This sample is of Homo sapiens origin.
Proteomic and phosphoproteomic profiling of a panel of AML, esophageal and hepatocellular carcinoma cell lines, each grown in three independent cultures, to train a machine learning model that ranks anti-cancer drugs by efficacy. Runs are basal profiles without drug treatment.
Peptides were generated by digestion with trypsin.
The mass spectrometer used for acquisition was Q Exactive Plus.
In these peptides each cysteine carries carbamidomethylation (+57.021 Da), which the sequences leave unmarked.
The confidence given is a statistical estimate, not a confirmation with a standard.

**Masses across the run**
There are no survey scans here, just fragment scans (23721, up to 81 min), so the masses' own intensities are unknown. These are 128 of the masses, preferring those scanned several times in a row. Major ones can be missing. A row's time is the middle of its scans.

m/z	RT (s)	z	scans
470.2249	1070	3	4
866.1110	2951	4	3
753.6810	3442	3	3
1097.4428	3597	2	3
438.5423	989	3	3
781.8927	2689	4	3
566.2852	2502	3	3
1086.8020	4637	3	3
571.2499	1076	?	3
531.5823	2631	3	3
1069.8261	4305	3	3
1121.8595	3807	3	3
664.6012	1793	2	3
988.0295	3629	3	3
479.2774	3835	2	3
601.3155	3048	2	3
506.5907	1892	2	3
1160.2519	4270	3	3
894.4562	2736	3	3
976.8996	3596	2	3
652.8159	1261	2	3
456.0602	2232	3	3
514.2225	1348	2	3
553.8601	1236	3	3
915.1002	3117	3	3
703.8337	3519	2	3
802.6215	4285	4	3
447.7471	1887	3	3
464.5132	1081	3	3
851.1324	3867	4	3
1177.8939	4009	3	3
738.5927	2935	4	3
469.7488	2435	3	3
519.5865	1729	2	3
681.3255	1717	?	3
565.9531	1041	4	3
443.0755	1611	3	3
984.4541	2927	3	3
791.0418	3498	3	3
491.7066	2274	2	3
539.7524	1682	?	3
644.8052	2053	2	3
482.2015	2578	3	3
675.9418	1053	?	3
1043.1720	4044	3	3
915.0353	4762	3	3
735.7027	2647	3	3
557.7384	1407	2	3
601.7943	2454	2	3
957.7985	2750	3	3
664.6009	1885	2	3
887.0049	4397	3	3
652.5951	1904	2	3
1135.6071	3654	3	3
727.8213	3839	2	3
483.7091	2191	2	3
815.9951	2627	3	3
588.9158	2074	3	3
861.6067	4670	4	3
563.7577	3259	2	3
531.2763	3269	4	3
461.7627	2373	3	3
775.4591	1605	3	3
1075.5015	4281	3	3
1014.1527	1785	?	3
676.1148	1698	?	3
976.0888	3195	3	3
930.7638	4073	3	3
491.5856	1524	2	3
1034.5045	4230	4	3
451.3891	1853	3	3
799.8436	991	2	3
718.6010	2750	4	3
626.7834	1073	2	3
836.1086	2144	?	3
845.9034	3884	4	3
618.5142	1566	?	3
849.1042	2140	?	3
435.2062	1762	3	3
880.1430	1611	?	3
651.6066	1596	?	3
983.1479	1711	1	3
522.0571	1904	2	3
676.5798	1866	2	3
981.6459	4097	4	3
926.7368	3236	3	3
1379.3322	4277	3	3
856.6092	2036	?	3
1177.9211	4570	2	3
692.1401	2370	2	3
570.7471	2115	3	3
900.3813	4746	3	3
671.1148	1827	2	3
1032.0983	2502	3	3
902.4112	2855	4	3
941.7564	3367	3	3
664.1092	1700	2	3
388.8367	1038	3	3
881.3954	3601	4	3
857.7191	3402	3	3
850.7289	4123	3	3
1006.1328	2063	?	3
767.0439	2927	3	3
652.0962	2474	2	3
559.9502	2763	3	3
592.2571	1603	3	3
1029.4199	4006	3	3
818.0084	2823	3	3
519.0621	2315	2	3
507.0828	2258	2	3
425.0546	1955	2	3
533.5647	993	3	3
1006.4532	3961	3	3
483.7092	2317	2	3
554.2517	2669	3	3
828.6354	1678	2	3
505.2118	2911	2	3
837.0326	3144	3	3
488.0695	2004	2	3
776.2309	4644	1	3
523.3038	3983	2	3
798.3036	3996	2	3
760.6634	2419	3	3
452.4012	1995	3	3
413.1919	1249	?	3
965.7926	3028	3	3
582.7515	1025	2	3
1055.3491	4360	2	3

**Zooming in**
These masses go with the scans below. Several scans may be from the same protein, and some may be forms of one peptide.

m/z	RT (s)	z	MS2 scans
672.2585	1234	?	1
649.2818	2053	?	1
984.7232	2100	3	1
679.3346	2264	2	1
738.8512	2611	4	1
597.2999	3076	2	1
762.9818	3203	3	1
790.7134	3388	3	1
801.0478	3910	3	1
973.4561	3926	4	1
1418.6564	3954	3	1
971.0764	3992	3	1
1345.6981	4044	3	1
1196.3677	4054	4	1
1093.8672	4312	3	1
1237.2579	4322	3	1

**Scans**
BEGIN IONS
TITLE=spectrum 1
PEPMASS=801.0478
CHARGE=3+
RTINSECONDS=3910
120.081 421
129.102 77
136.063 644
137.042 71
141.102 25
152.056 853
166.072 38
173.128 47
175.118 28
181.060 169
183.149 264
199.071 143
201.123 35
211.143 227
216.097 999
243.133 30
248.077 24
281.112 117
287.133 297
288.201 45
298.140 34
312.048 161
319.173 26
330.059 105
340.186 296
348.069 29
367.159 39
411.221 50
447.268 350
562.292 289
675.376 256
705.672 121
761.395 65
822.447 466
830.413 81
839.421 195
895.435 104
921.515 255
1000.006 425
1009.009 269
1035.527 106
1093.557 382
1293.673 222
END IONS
Leading candidate: SQAPLES[Phospho]SLDSLGDVFLDSGRK (prob. 50%); else SQAPLESS[Phospho]LDSLGDVFLDSGRK (prob. 45%)
The doubt is over which residue is modified.
From: Nuclear mitotic apparatus protein 1 (NUMA1, Q14980)
Interpreted peaks (first sequence): y4+ = 447.268 | y5+ = 562.292 | y6+ = 675.376 | y7+ = 822.447 | y8+ = 921.515 | y10+ = 1093.557 | y12+ = 1293.673 | y14++ = 761.395 | y19+++ = 705.672 | b2+ = 216.097 | b3+ = 287.133 | y1-H2O+ = 129.102 | y16-H3PO4++ = 839.421 | y19-H3PO4++ = 1009.009 | b2-NH3+ = 199.071 | b4-NH3+ = 367.159 | int SL-CO = 173.128 | int PL-CO = 183.149 | int SL = 201.123 | int PL = 211.143 | int LE = 243.133 | int PLE = 340.186 | int APLE = 411.221 | imm F = 120.081

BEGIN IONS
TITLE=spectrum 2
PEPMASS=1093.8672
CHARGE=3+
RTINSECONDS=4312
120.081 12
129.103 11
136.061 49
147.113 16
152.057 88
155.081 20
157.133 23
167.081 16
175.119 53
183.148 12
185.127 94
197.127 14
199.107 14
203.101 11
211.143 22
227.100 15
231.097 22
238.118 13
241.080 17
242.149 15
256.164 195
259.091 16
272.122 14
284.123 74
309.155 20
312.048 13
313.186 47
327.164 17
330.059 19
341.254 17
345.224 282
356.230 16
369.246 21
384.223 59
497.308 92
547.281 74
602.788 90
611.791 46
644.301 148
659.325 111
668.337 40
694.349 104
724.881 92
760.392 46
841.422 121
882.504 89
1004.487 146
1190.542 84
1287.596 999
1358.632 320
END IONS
Leading candidate: ALALGASTVM[Oxidation]M[Oxidation]GSLLAATTEAPGEYFFSDGIR (prob. 90%)
From: Inosine-5'-monophosphate dehydrogenase 2 (IMPDH2, P12268)
Interpreted peaks: y1+ = 175.119 | y3+ = 345.224 | y5+ = 547.281 | y6+ = 694.349 | y7+ = 841.422 | y8+ = 1004.487 | y10+ = 1190.542 | y11+ = 1287.596 | y11++ = 644.301 | y12+ = 1358.632 | b2+ = 185.127 | b3+ = 256.164 | b4+ = 369.246 | b6+ = 497.308 | a2+ = 157.133 | a4+ = 341.254 | int PG = 155.081 | int TT = 203.101 | int TE = 231.097 | int ALG = 242.149 | int PGE = 284.123 | int ALGA = 313.186 | imm F = 120.081

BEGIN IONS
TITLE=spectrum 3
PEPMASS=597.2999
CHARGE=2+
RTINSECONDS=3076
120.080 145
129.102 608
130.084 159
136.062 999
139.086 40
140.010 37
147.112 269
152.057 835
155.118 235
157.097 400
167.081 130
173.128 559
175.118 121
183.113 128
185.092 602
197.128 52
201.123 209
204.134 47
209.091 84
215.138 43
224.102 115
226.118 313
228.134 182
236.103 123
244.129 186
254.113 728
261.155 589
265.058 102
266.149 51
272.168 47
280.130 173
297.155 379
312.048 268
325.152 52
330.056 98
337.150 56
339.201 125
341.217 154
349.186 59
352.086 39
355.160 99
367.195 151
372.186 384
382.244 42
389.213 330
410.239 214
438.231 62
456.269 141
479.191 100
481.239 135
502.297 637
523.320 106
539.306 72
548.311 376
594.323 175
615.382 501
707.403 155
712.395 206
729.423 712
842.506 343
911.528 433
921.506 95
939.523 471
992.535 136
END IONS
Leading candidate: SPS[Phospho]LNLLQNK (prob. 95%)
From: Receptor-interacting serine/threonine-protein kinase 2 (RIPK2, O43353)
Interpreted peaks: y1+ = 147.112 | y2+ = 261.155 | y3+ = 389.213 | y4+ = 502.297 | y5+ = 615.382 | y6+ = 729.423 | y7+ = 842.506 | b2+ = 185.092 | b3+ = 352.086 | y1-H2O+ = 129.102 | y1-NH3+ = 130.084 | y2-NH3+ = 244.129 | y3-NH3+ = 372.186 | y6-NH3+ = 712.395 | y8-H3PO4+ = 911.528 | y8-H3PO4++ = 456.269 | b2-H2O+ = 167.081 | b3-H3PO4+ = 254.113 | b4-H3PO4+ = 367.195 | b5-H3PO4+ = 481.239 | b6-H3PO4+ = 594.323 | b7-H3PO4+ = 707.403 | a2+ = 157.097 | precursor-H3PO4++ = 548.311 | int LN = 228.134 | int PS[Phospho] = 265.058 | int LNL = 341.217

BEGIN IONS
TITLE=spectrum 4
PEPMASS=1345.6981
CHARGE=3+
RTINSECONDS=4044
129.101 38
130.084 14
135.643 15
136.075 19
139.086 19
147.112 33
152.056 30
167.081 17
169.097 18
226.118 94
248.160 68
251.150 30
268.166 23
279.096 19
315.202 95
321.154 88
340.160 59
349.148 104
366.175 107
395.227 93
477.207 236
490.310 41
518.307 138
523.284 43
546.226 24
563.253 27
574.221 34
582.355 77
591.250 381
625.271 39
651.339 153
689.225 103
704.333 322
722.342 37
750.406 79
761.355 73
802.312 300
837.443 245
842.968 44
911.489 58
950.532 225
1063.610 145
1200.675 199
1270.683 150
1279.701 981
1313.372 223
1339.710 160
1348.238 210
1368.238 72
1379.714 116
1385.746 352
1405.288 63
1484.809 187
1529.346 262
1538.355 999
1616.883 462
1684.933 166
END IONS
Leading candidate: [Gln->pyro-Glu]-QAS[Phospho]PQNLGTPGLLHPQTSPLLHSLVGQHILSVQQFTK (prob. 99%)
From: Multifunctional protein CAD (CAD, P27708)
Interpreted peaks: y1+ = 147.112 | y2+ = 248.160 | y3+ = 395.227 | y4+ = 523.284 | y5+ = 651.339 | y6+ = 750.406 | y7+ = 837.443 | y8+ = 950.532 | y9+ = 1063.610 | y10+ = 1200.675 | y12+ = 1385.746 | y13+ = 1484.809 | y15+ = 1684.933 | y15++ = 842.968 | y16++ = 911.489 | y23++ = 1279.701 | y24++ = 1348.238 | y28++ = 1538.355 | b6+ = 689.225 | b7+ = 802.312 | y1-H2O+ = 129.101 | y1-NH3+ = 130.084 | y23-H2O++ = 1270.683 | y28-H2O++ = 1529.346 | b4-H3PO4+ = 349.148 | b5-H3PO4+ = 477.207 | b6-H3PO4+ = 591.250 | b7-H3PO4+ = 704.333 | b8-H3PO4+ = 761.355 | b14-H3PO4+ = 1379.714 | int PQ = 226.118 | int LH = 251.150 | int PGL = 268.166 | int PQN = 340.160 | int PGLLH = 518.307

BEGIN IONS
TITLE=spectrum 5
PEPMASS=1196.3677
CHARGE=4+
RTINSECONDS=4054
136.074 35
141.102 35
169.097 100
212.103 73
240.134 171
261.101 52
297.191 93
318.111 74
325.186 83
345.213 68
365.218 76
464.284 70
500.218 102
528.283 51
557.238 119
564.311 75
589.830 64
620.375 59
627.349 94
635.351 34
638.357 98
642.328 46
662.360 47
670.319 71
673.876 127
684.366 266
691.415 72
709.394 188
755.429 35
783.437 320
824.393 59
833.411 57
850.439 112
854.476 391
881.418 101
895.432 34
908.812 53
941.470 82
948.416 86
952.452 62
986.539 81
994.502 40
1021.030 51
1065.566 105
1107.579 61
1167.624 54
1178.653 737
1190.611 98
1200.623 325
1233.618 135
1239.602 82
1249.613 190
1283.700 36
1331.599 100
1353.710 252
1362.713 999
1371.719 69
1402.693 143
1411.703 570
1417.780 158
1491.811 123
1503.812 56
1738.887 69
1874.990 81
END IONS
Leading candidate: unknown

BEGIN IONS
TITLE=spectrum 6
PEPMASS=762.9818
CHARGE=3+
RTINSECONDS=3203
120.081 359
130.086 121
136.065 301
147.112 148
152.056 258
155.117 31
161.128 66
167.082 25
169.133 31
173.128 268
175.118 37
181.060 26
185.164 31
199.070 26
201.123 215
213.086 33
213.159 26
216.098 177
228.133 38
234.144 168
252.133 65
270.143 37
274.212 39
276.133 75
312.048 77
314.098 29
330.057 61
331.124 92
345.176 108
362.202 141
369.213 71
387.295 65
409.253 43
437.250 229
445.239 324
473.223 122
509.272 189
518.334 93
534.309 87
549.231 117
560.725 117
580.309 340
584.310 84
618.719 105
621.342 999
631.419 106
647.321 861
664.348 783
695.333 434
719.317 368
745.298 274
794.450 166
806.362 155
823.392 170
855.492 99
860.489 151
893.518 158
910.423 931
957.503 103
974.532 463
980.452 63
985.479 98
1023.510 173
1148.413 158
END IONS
Leading candidate: LSS[Phospho]VSSHDS[Phospho]GFISQDAFQSK (prob. 40%); else LSSVS[Phospho]SHDS[Phospho]GFISQDAFQSK (prob. 15%); else LSS[Phospho]VS[Phospho]SHDSGFISQDAFQSK (prob. 15%); else LSS[Phospho]VSS[Phospho]HDSGFISQDAFQSK (prob. 15%); else anything else (prob. 15%)
The doubt is over which residue is modified.
From: Protein MTSS 1 (MTSS1, O43312)
Interpreted peaks (first sequence): y1+ = 147.112 | y2+ = 234.144 | y3+ = 362.202 | y4+ = 509.272 | y5+ = 580.309 | y6+ = 695.333 | y7+ = 823.392 | y8+ = 910.423 | y9+ = 1023.510 | b2+ = 201.123 | y1-NH3+ = 130.086 | y3-NH3+ = 345.176 | y7-NH3+ = 806.362 | b3-H3PO4+ = 270.143 | b4-H3PO4+ = 369.213 | a2+ = 173.128 | int SQD = 331.124 | imm F = 120.081

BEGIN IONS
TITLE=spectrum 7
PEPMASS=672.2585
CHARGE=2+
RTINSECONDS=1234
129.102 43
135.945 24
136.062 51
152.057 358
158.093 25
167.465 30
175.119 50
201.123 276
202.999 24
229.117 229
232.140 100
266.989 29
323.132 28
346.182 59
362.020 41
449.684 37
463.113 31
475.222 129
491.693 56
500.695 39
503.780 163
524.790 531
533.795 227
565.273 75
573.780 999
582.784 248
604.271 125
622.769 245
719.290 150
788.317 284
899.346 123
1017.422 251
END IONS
Leading candidate: VETQS[Phospho]DEENGR (prob. 90%); else VET[Phospho]QSDEENGR (prob. 5%)
The doubt is over which residue is modified.
From: DNA-binding protein Ikaros (IKZF1, Q13422)
Interpreted peaks (first sequence): y1+ = 175.119 | y2+ = 232.140 | y3+ = 346.182 | y4+ = 475.222 | y5+ = 604.271 | y6+ = 719.290 | b2+ = 229.117 | y1-NH3+ = 158.093 | y7-H3PO4+ = 788.317 | y9-H3PO4+ = 1017.422 | a2+ = 201.123

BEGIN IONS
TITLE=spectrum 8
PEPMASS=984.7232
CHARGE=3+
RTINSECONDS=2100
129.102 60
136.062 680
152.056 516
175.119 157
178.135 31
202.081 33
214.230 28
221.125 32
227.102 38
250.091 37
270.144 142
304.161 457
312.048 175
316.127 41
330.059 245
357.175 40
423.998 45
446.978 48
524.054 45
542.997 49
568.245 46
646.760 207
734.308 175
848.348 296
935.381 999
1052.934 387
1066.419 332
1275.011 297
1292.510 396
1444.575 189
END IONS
Leading candidate: SSLSNNECGSLDKTS[Phospho]PEMSNSNNDER (prob. 50%); else SSLSNNECGS[Phospho]LDKTSPEMSNSNNDER (prob. 15%); else SS[Phospho]LSNNECGSLDKTSPEMSNSNNDER (prob. 10%); else S[Phospho]SLSNNECGSLDKTSPEMSNSNNDER (prob. 5%); else anything else (prob. 20%)
The doubt is over which residue is modified.
From: Telomere-associated protein RIF1 (RIF1, Q5UIP0), if the peptide is right
Interpreted peaks (first sequence): y1+ = 175.119 | y2+ = 304.161 | y6+ = 734.308 | y7+ = 848.348 | y8+ = 935.381 | y9+ = 1066.419 | y11+ = 1292.510 | y11++ = 646.760 | b3-H2O+ = 270.144 | b4-H2O+ = 357.175 | int SN = 202.081 | int PE = 227.102 | int SNN = 316.127

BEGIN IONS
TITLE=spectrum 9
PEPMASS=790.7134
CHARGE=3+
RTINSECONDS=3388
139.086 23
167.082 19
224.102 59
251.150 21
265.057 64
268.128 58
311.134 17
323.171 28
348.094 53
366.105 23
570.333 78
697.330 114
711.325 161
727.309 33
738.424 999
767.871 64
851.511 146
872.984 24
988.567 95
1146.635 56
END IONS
Leading candidate: S[Phospho]PTMEQAVQTASAHLPAPAAVGR (prob. 90%)
From: Protein LSM14 homolog A (LSM14A, Q8ND56)
Interpreted peaks: y6+ = 570.333 | y8+ = 738.424 | y9+ = 851.511 | y10+ = 988.567 | y12+ = 1146.635 | y18++ = 872.984 | b2+ = 265.057 | b3+ = 366.105 | b2-H3PO4+ = 167.082 | b3-H3PO4+ = 268.128 | b3-H2O+ = 348.094 | b7-H3PO4+ = 727.309 | b14-H3PO4++ = 711.325 | b15-H3PO4++ = 767.871 | int HL = 251.150

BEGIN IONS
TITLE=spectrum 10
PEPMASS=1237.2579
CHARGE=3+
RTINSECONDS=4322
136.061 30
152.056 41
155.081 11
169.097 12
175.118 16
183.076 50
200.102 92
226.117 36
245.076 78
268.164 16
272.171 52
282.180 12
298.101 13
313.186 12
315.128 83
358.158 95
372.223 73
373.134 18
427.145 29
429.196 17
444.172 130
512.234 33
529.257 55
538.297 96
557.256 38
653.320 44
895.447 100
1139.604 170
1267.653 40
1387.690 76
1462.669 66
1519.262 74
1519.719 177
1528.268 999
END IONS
Leading candidate: AQDEIPALSVSRPQTGLS[Phospho]FLGPEPEDLEDLYSR (prob. 50%); else AQDEIPALSVSRPQT[Phospho]GLSFLGPEPEDLEDLYSR (prob. 25%); else AQDEIPALSVS[Phospho]RPQTGLSFLGPEPEDLEDLYSR (prob. 5%); else AQDEIPALS[Phospho]VSRPQTGLSFLGPEPEDLEDLYSR (prob. 5%)
The doubt is over which residue is modified.
From: 26S proteasome regulatory subunit 6B (PSMC4, P43686)
Interpreted peaks (first sequence): y1+ = 175.118 | y4+ = 538.297 | y5+ = 653.320 | y7+ = 895.447 | y12+ = 1462.669 | b2+ = 200.102 | b3+ = 315.128 | b4+ = 444.172 | b5+ = 557.256 | b12+ = 1267.653 | y25-H3PO4++ = 1387.690 | y28-H3PO4++ = 1528.268 | b2-NH3+ = 183.076 | b3-NH3+ = 298.101 | b4-NH3+ = 427.145 | a5+ = 529.257 | int GP = 155.081 | int PA = 169.097 | int PQ = 226.117 | int DE = 245.076 | int LGP = 268.164 | int IPA = 282.180 | int DEI = 358.158 | int QDE = 373.134

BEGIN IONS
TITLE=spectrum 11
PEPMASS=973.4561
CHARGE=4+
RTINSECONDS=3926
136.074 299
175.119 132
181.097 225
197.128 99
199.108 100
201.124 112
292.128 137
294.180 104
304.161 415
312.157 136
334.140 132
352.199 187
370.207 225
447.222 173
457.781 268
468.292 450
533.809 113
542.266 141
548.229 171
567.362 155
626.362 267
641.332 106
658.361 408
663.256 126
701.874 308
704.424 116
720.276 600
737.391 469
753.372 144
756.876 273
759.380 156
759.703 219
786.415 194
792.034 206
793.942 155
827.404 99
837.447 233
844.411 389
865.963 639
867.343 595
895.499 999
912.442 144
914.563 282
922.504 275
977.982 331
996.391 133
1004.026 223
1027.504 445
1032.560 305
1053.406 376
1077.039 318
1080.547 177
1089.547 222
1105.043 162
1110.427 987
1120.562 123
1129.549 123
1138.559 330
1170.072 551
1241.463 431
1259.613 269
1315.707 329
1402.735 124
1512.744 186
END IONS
Leading candidate: KKS[Phospho]PASTFALSSQVPDVMVVGEPTLMGGEFGDEDER (prob. 50%); else KKSPASTFALS[Phospho]SQVPDVMVVGEPTLMGGEFGDEDER (prob. 10%); else KKSPAS[Phospho]TFALSSQVPDVMVVGEPTLMGGEFGDEDER (prob. 10%); else KKSPAST[Phospho]FALSSQVPDVMVVGEPTLMGGEFGDEDER (prob. 5%); else anything else (prob. 25%)
The doubt is over which residue is modified.
From: LIM domain-binding protein 1 (LDB1, Q86U70)
Interpreted peaks (first sequence): y1+ = 175.119 | y2+ = 304.161 | y4+ = 548.229 | y5+ = 663.256 | y6+ = 720.276 | y7+ = 867.343 | y8+ = 996.391 | y9+ = 1053.406 | y10+ = 1110.427 | y11+ = 1241.463 | b14+ = 1512.744 | b14++ = 756.876 | b17++ = 912.442 | b18++ = 977.982 | b19++ = 1027.504 | b20++ = 1077.039 | b22++ = 1170.072 | b13-H3PO4+ = 1315.707 | b13-H3PO4++ = 658.361 | int PT-H2O = 181.097 | int VP = 197.128 | int PT = 199.108 | int LS = 201.124 | int VPD = 312.157 | int GEF = 334.140 | int PDVMV = 542.266 | int PDVMVV = 641.332

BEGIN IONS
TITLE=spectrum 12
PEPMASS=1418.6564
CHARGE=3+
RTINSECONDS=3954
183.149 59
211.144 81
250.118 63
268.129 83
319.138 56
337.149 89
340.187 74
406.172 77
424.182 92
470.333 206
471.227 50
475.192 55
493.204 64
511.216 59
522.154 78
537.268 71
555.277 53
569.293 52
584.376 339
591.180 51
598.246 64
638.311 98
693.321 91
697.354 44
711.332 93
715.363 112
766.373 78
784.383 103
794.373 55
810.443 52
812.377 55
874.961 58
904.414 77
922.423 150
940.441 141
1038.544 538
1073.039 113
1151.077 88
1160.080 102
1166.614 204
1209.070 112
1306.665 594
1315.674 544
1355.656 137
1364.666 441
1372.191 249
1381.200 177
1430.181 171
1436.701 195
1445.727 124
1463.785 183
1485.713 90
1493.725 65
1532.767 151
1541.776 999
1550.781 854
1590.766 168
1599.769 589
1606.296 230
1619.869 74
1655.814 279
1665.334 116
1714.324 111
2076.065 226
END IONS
Leading candidate: SSS[Phospho]PTSSLTQPIEMPTLSSS[Phospho]PTEERPTVGPGQQDNPLLK (prob. 35%); else SS[Phospho]SPTSSLTQPIEMPTLSSS[Phospho]PTEERPTVGPGQQDNPLLK (prob. 10%); else S[Phospho]SSPTSSLTQPIEMPTLSSS[Phospho]PTEERPTVGPGQQDNPLLK (prob. 10%); else SSS[Phospho]PTSSLTQPIEMPTLS[Phospho]SSPTEERPTVGPGQQDNPLLK (prob. 5%); else anything else (prob. 40%)
The doubt is over which residue is modified.
From: Lysine-specific demethylase 3B (KDM3B, Q7LBC6), if the peptide is right
Interpreted peaks (first sequence): y4+ = 470.333 | y5+ = 584.376 | y11+ = 1166.614 | y14+ = 1463.785 | y15++ = 810.443 | y16++ = 874.961 | y19+ = 2076.065 | y19++ = 1038.544 | y22++ = 1209.070 | y25++ = 1364.666 | y26++ = 1430.181 | y29++ = 1599.769 | y31++ = 1714.324 | y20-H3PO4++ = 1073.039 | y22-H3PO4++ = 1160.080 | y25-H3PO4++ = 1315.674 | y25-H2O++ = 1355.656 | y26-H3PO4++ = 1381.200 | y27-H3PO4++ = 1445.727 | y29-H3PO4++ = 1550.781 | y29-H2O++ = 1590.766 | y31-H3PO4++ = 1665.334 | b5-H2O+ = 522.154 | int PI-CO = 183.149 | int PI = 211.144 | int PIE = 340.187 | int PIEM = 471.227

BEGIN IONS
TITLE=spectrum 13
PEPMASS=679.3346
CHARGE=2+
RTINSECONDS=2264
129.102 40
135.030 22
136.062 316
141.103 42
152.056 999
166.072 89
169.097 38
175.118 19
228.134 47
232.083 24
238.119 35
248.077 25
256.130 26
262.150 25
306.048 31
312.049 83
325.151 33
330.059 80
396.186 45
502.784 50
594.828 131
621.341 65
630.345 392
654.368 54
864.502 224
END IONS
Leading candidate: APSAS[Phospho]PLALHASR (prob. 98%)
From: MICAL-like protein 1 (MICALL1, Q8N3F8)
Interpreted peaks: y1+ = 175.118 | y2+ = 262.150 | y6+ = 654.368 | y8+ = 864.502 | b2+ = 169.097 | b3+ = 256.130 | y10-H3PO4++ = 502.784 | y12-H3PO4++ = 594.828 | b3-H2O+ = 238.119 | b5-H3PO4+ = 396.186 | a2+ = 141.103 | a3+ = 228.134 | precursor-H3PO4++ = 630.345

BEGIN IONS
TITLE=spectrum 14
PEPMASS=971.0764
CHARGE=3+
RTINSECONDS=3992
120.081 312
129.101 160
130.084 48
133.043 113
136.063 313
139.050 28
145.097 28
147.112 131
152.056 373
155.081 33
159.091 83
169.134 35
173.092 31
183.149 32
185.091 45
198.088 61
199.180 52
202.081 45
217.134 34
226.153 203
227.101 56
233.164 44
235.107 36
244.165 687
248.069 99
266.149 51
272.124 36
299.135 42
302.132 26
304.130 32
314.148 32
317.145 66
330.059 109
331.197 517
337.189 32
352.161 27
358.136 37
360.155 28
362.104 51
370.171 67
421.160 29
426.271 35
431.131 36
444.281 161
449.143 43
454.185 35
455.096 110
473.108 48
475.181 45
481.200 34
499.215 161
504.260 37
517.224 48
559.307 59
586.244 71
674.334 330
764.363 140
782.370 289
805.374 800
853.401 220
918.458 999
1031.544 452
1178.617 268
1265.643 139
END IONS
Leading candidate: GSATAES[Phospho]PVACSNSCSSFILMDDLSPK (prob. 90%)
From: PABIR family member 2 (PABIR2, Q7Z309)
Interpreted peaks: y1+ = 147.112 | y2+ = 244.165 | y3+ = 331.197 | y4+ = 444.281 | y5+ = 559.307 | y6+ = 674.334 | y7+ = 805.374 | y8+ = 918.458 | y9+ = 1031.544 | y10+ = 1178.617 | y11+ = 1265.643 | b4+ = 317.145 | b6+ = 517.224 | y1-H2O+ = 129.101 | y1-NH3+ = 130.084 | y2-H2O+ = 226.153 | y4-H2O+ = 426.271 | b3-H2O+ = 198.088 | b4-H2O+ = 299.135 | b5-H2O+ = 370.171 | b6-H2O+ = 499.215 | b7-H3PO4+ = 586.244 | b9-H3PO4+ = 782.370 | b10-H3PO4+ = 853.401 | int AT-CO = 145.097 | int AT-H2O = 155.081 | int AT = 173.092 | int SP = 185.091 | int SN = 202.081 | int SF = 235.107 | int CS = 248.069 | int TAE = 302.132 | int LMD = 360.155 | int MDD = 362.104 | int CSNS = 449.143 | imm F = 120.081 | imm C(cam) = 133.043

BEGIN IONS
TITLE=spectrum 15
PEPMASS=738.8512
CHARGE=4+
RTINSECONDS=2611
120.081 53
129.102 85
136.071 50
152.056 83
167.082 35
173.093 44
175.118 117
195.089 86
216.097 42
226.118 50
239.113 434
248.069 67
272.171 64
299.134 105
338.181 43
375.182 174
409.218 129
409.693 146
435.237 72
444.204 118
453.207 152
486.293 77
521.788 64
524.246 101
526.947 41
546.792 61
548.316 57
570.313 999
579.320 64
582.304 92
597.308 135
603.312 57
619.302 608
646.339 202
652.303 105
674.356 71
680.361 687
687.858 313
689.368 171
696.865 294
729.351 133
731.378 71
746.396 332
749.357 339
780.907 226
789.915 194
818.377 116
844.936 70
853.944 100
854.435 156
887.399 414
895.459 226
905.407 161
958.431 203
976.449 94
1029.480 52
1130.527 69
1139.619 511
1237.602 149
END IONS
Leading candidate: KNQTALDALHAQTVSQTAASS[Phospho]PQDAYR (prob. 98%)
From: Histone-lysine N-methyltransferase, H3 lysine-79 specific (DOT1L, Q8TEK3)
Interpreted peaks: y1+ = 175.118 | y2+ = 338.181 | y3+ = 409.218 | y4+ = 524.246 | y5+ = 652.303 | y6+ = 749.357 | y6++ = 375.182 | b10++ = 546.792 | b11++ = 582.304 | b12++ = 646.339 | b13++ = 696.865 | b14++ = 746.396 | b15++ = 789.915 | b15+++ = 526.947 | b16++ = 853.944 | b17+++ = 603.312 | y7-H3PO4+ = 818.377 | y7-H3PO4++ = 409.693 | y8-H3PO4+ = 905.407 | y8-H3PO4++ = 453.207 | y9-H3PO4+ = 976.449 | b2-NH3+ = 226.118 | b13-H2O++ = 687.858 | b15-H2O++ = 780.907 | b16-H2O++ = 844.936 | b17-H2O++ = 895.459

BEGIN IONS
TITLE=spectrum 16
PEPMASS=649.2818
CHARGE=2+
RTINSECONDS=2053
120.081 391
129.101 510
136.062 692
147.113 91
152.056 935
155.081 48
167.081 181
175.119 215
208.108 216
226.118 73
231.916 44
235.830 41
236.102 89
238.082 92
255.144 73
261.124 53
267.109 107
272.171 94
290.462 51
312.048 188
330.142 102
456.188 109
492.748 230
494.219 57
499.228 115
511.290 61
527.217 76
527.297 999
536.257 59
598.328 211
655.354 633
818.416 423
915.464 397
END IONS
Leading candidate: GASS[Phospho]PYGAPGTPR (prob. 98%)
From: Telomere-associated protein RIF1 (RIF1, Q5UIP0)
Interpreted peaks: y1+ = 175.119 | y2+ = 272.171 | y5+ = 527.297 | y6+ = 598.328 | y7+ = 655.354 | y8+ = 818.416 | y9+ = 915.464 | y2-NH3+ = 255.144 | y10-H3PO4++ = 492.748 | y11-H3PO4++ = 536.257 | int PG = 155.081 | int GAP = 226.118 | int PY = 261.124

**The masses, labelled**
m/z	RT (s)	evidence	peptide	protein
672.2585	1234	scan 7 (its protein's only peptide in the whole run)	VETQS[Phospho]DEENGR (site uncertain)	IKZF1 (rests on one peptide)
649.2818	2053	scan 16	GASS[Phospho]PYGAPGTPR	RIF1
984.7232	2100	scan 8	SSLSNNECGSLDKTS[Phospho]PEMSNSNNDER (only a guess)	RIF1, if the peptide is right
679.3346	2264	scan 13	APSAS[Phospho]PLALHASR	MICALL1
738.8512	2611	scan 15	KNQTALDALHAQTVSQTAASS[Phospho]PQDAYR	DOT1L
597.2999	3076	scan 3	SPS[Phospho]LNLLQNK	RIPK2
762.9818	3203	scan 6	LSS[Phospho]VSSHDS[Phospho]GFISQDAFQSK (site uncertain)	MTSS1
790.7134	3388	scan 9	S[Phospho]PTMEQAVQTASAHLPAPAAVGR	LSM14A
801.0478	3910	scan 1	SQAPLES[Phospho]SLDSLGDVFLDSGRK (site uncertain)	NUMA1
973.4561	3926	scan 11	KKS[Phospho]PASTFALSSQVPDVMVVGEPTLMGGEFGDEDER (site uncertain)	LDB1
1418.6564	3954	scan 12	SSS[Phospho]PTSSLTQPIEMPTLSSS[Phospho]PTEERPTVGPGQQDNPLLK (only a guess)	KDM3B, if the peptide is right
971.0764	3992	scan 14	GSATAES[Phospho]PVACSNSCSSFILMDDLSPK	PABIR2
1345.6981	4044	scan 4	[Gln->pyro-Glu]-QAS[Phospho]PQNLGTPGLLHPQTSPLLHSLVGQHILSVQQFTK	CAD
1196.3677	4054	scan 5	unlabelled	-
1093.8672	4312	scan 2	ALALGASTVM[Oxidation]M[Oxidation]GSLLAATTEAPGEYFFSDGIR	IMPDH2
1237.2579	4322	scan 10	AQDEIPALSVSRPQTGLS[Phospho]FLGPEPEDLEDLYSR (site uncertain)	PSMC4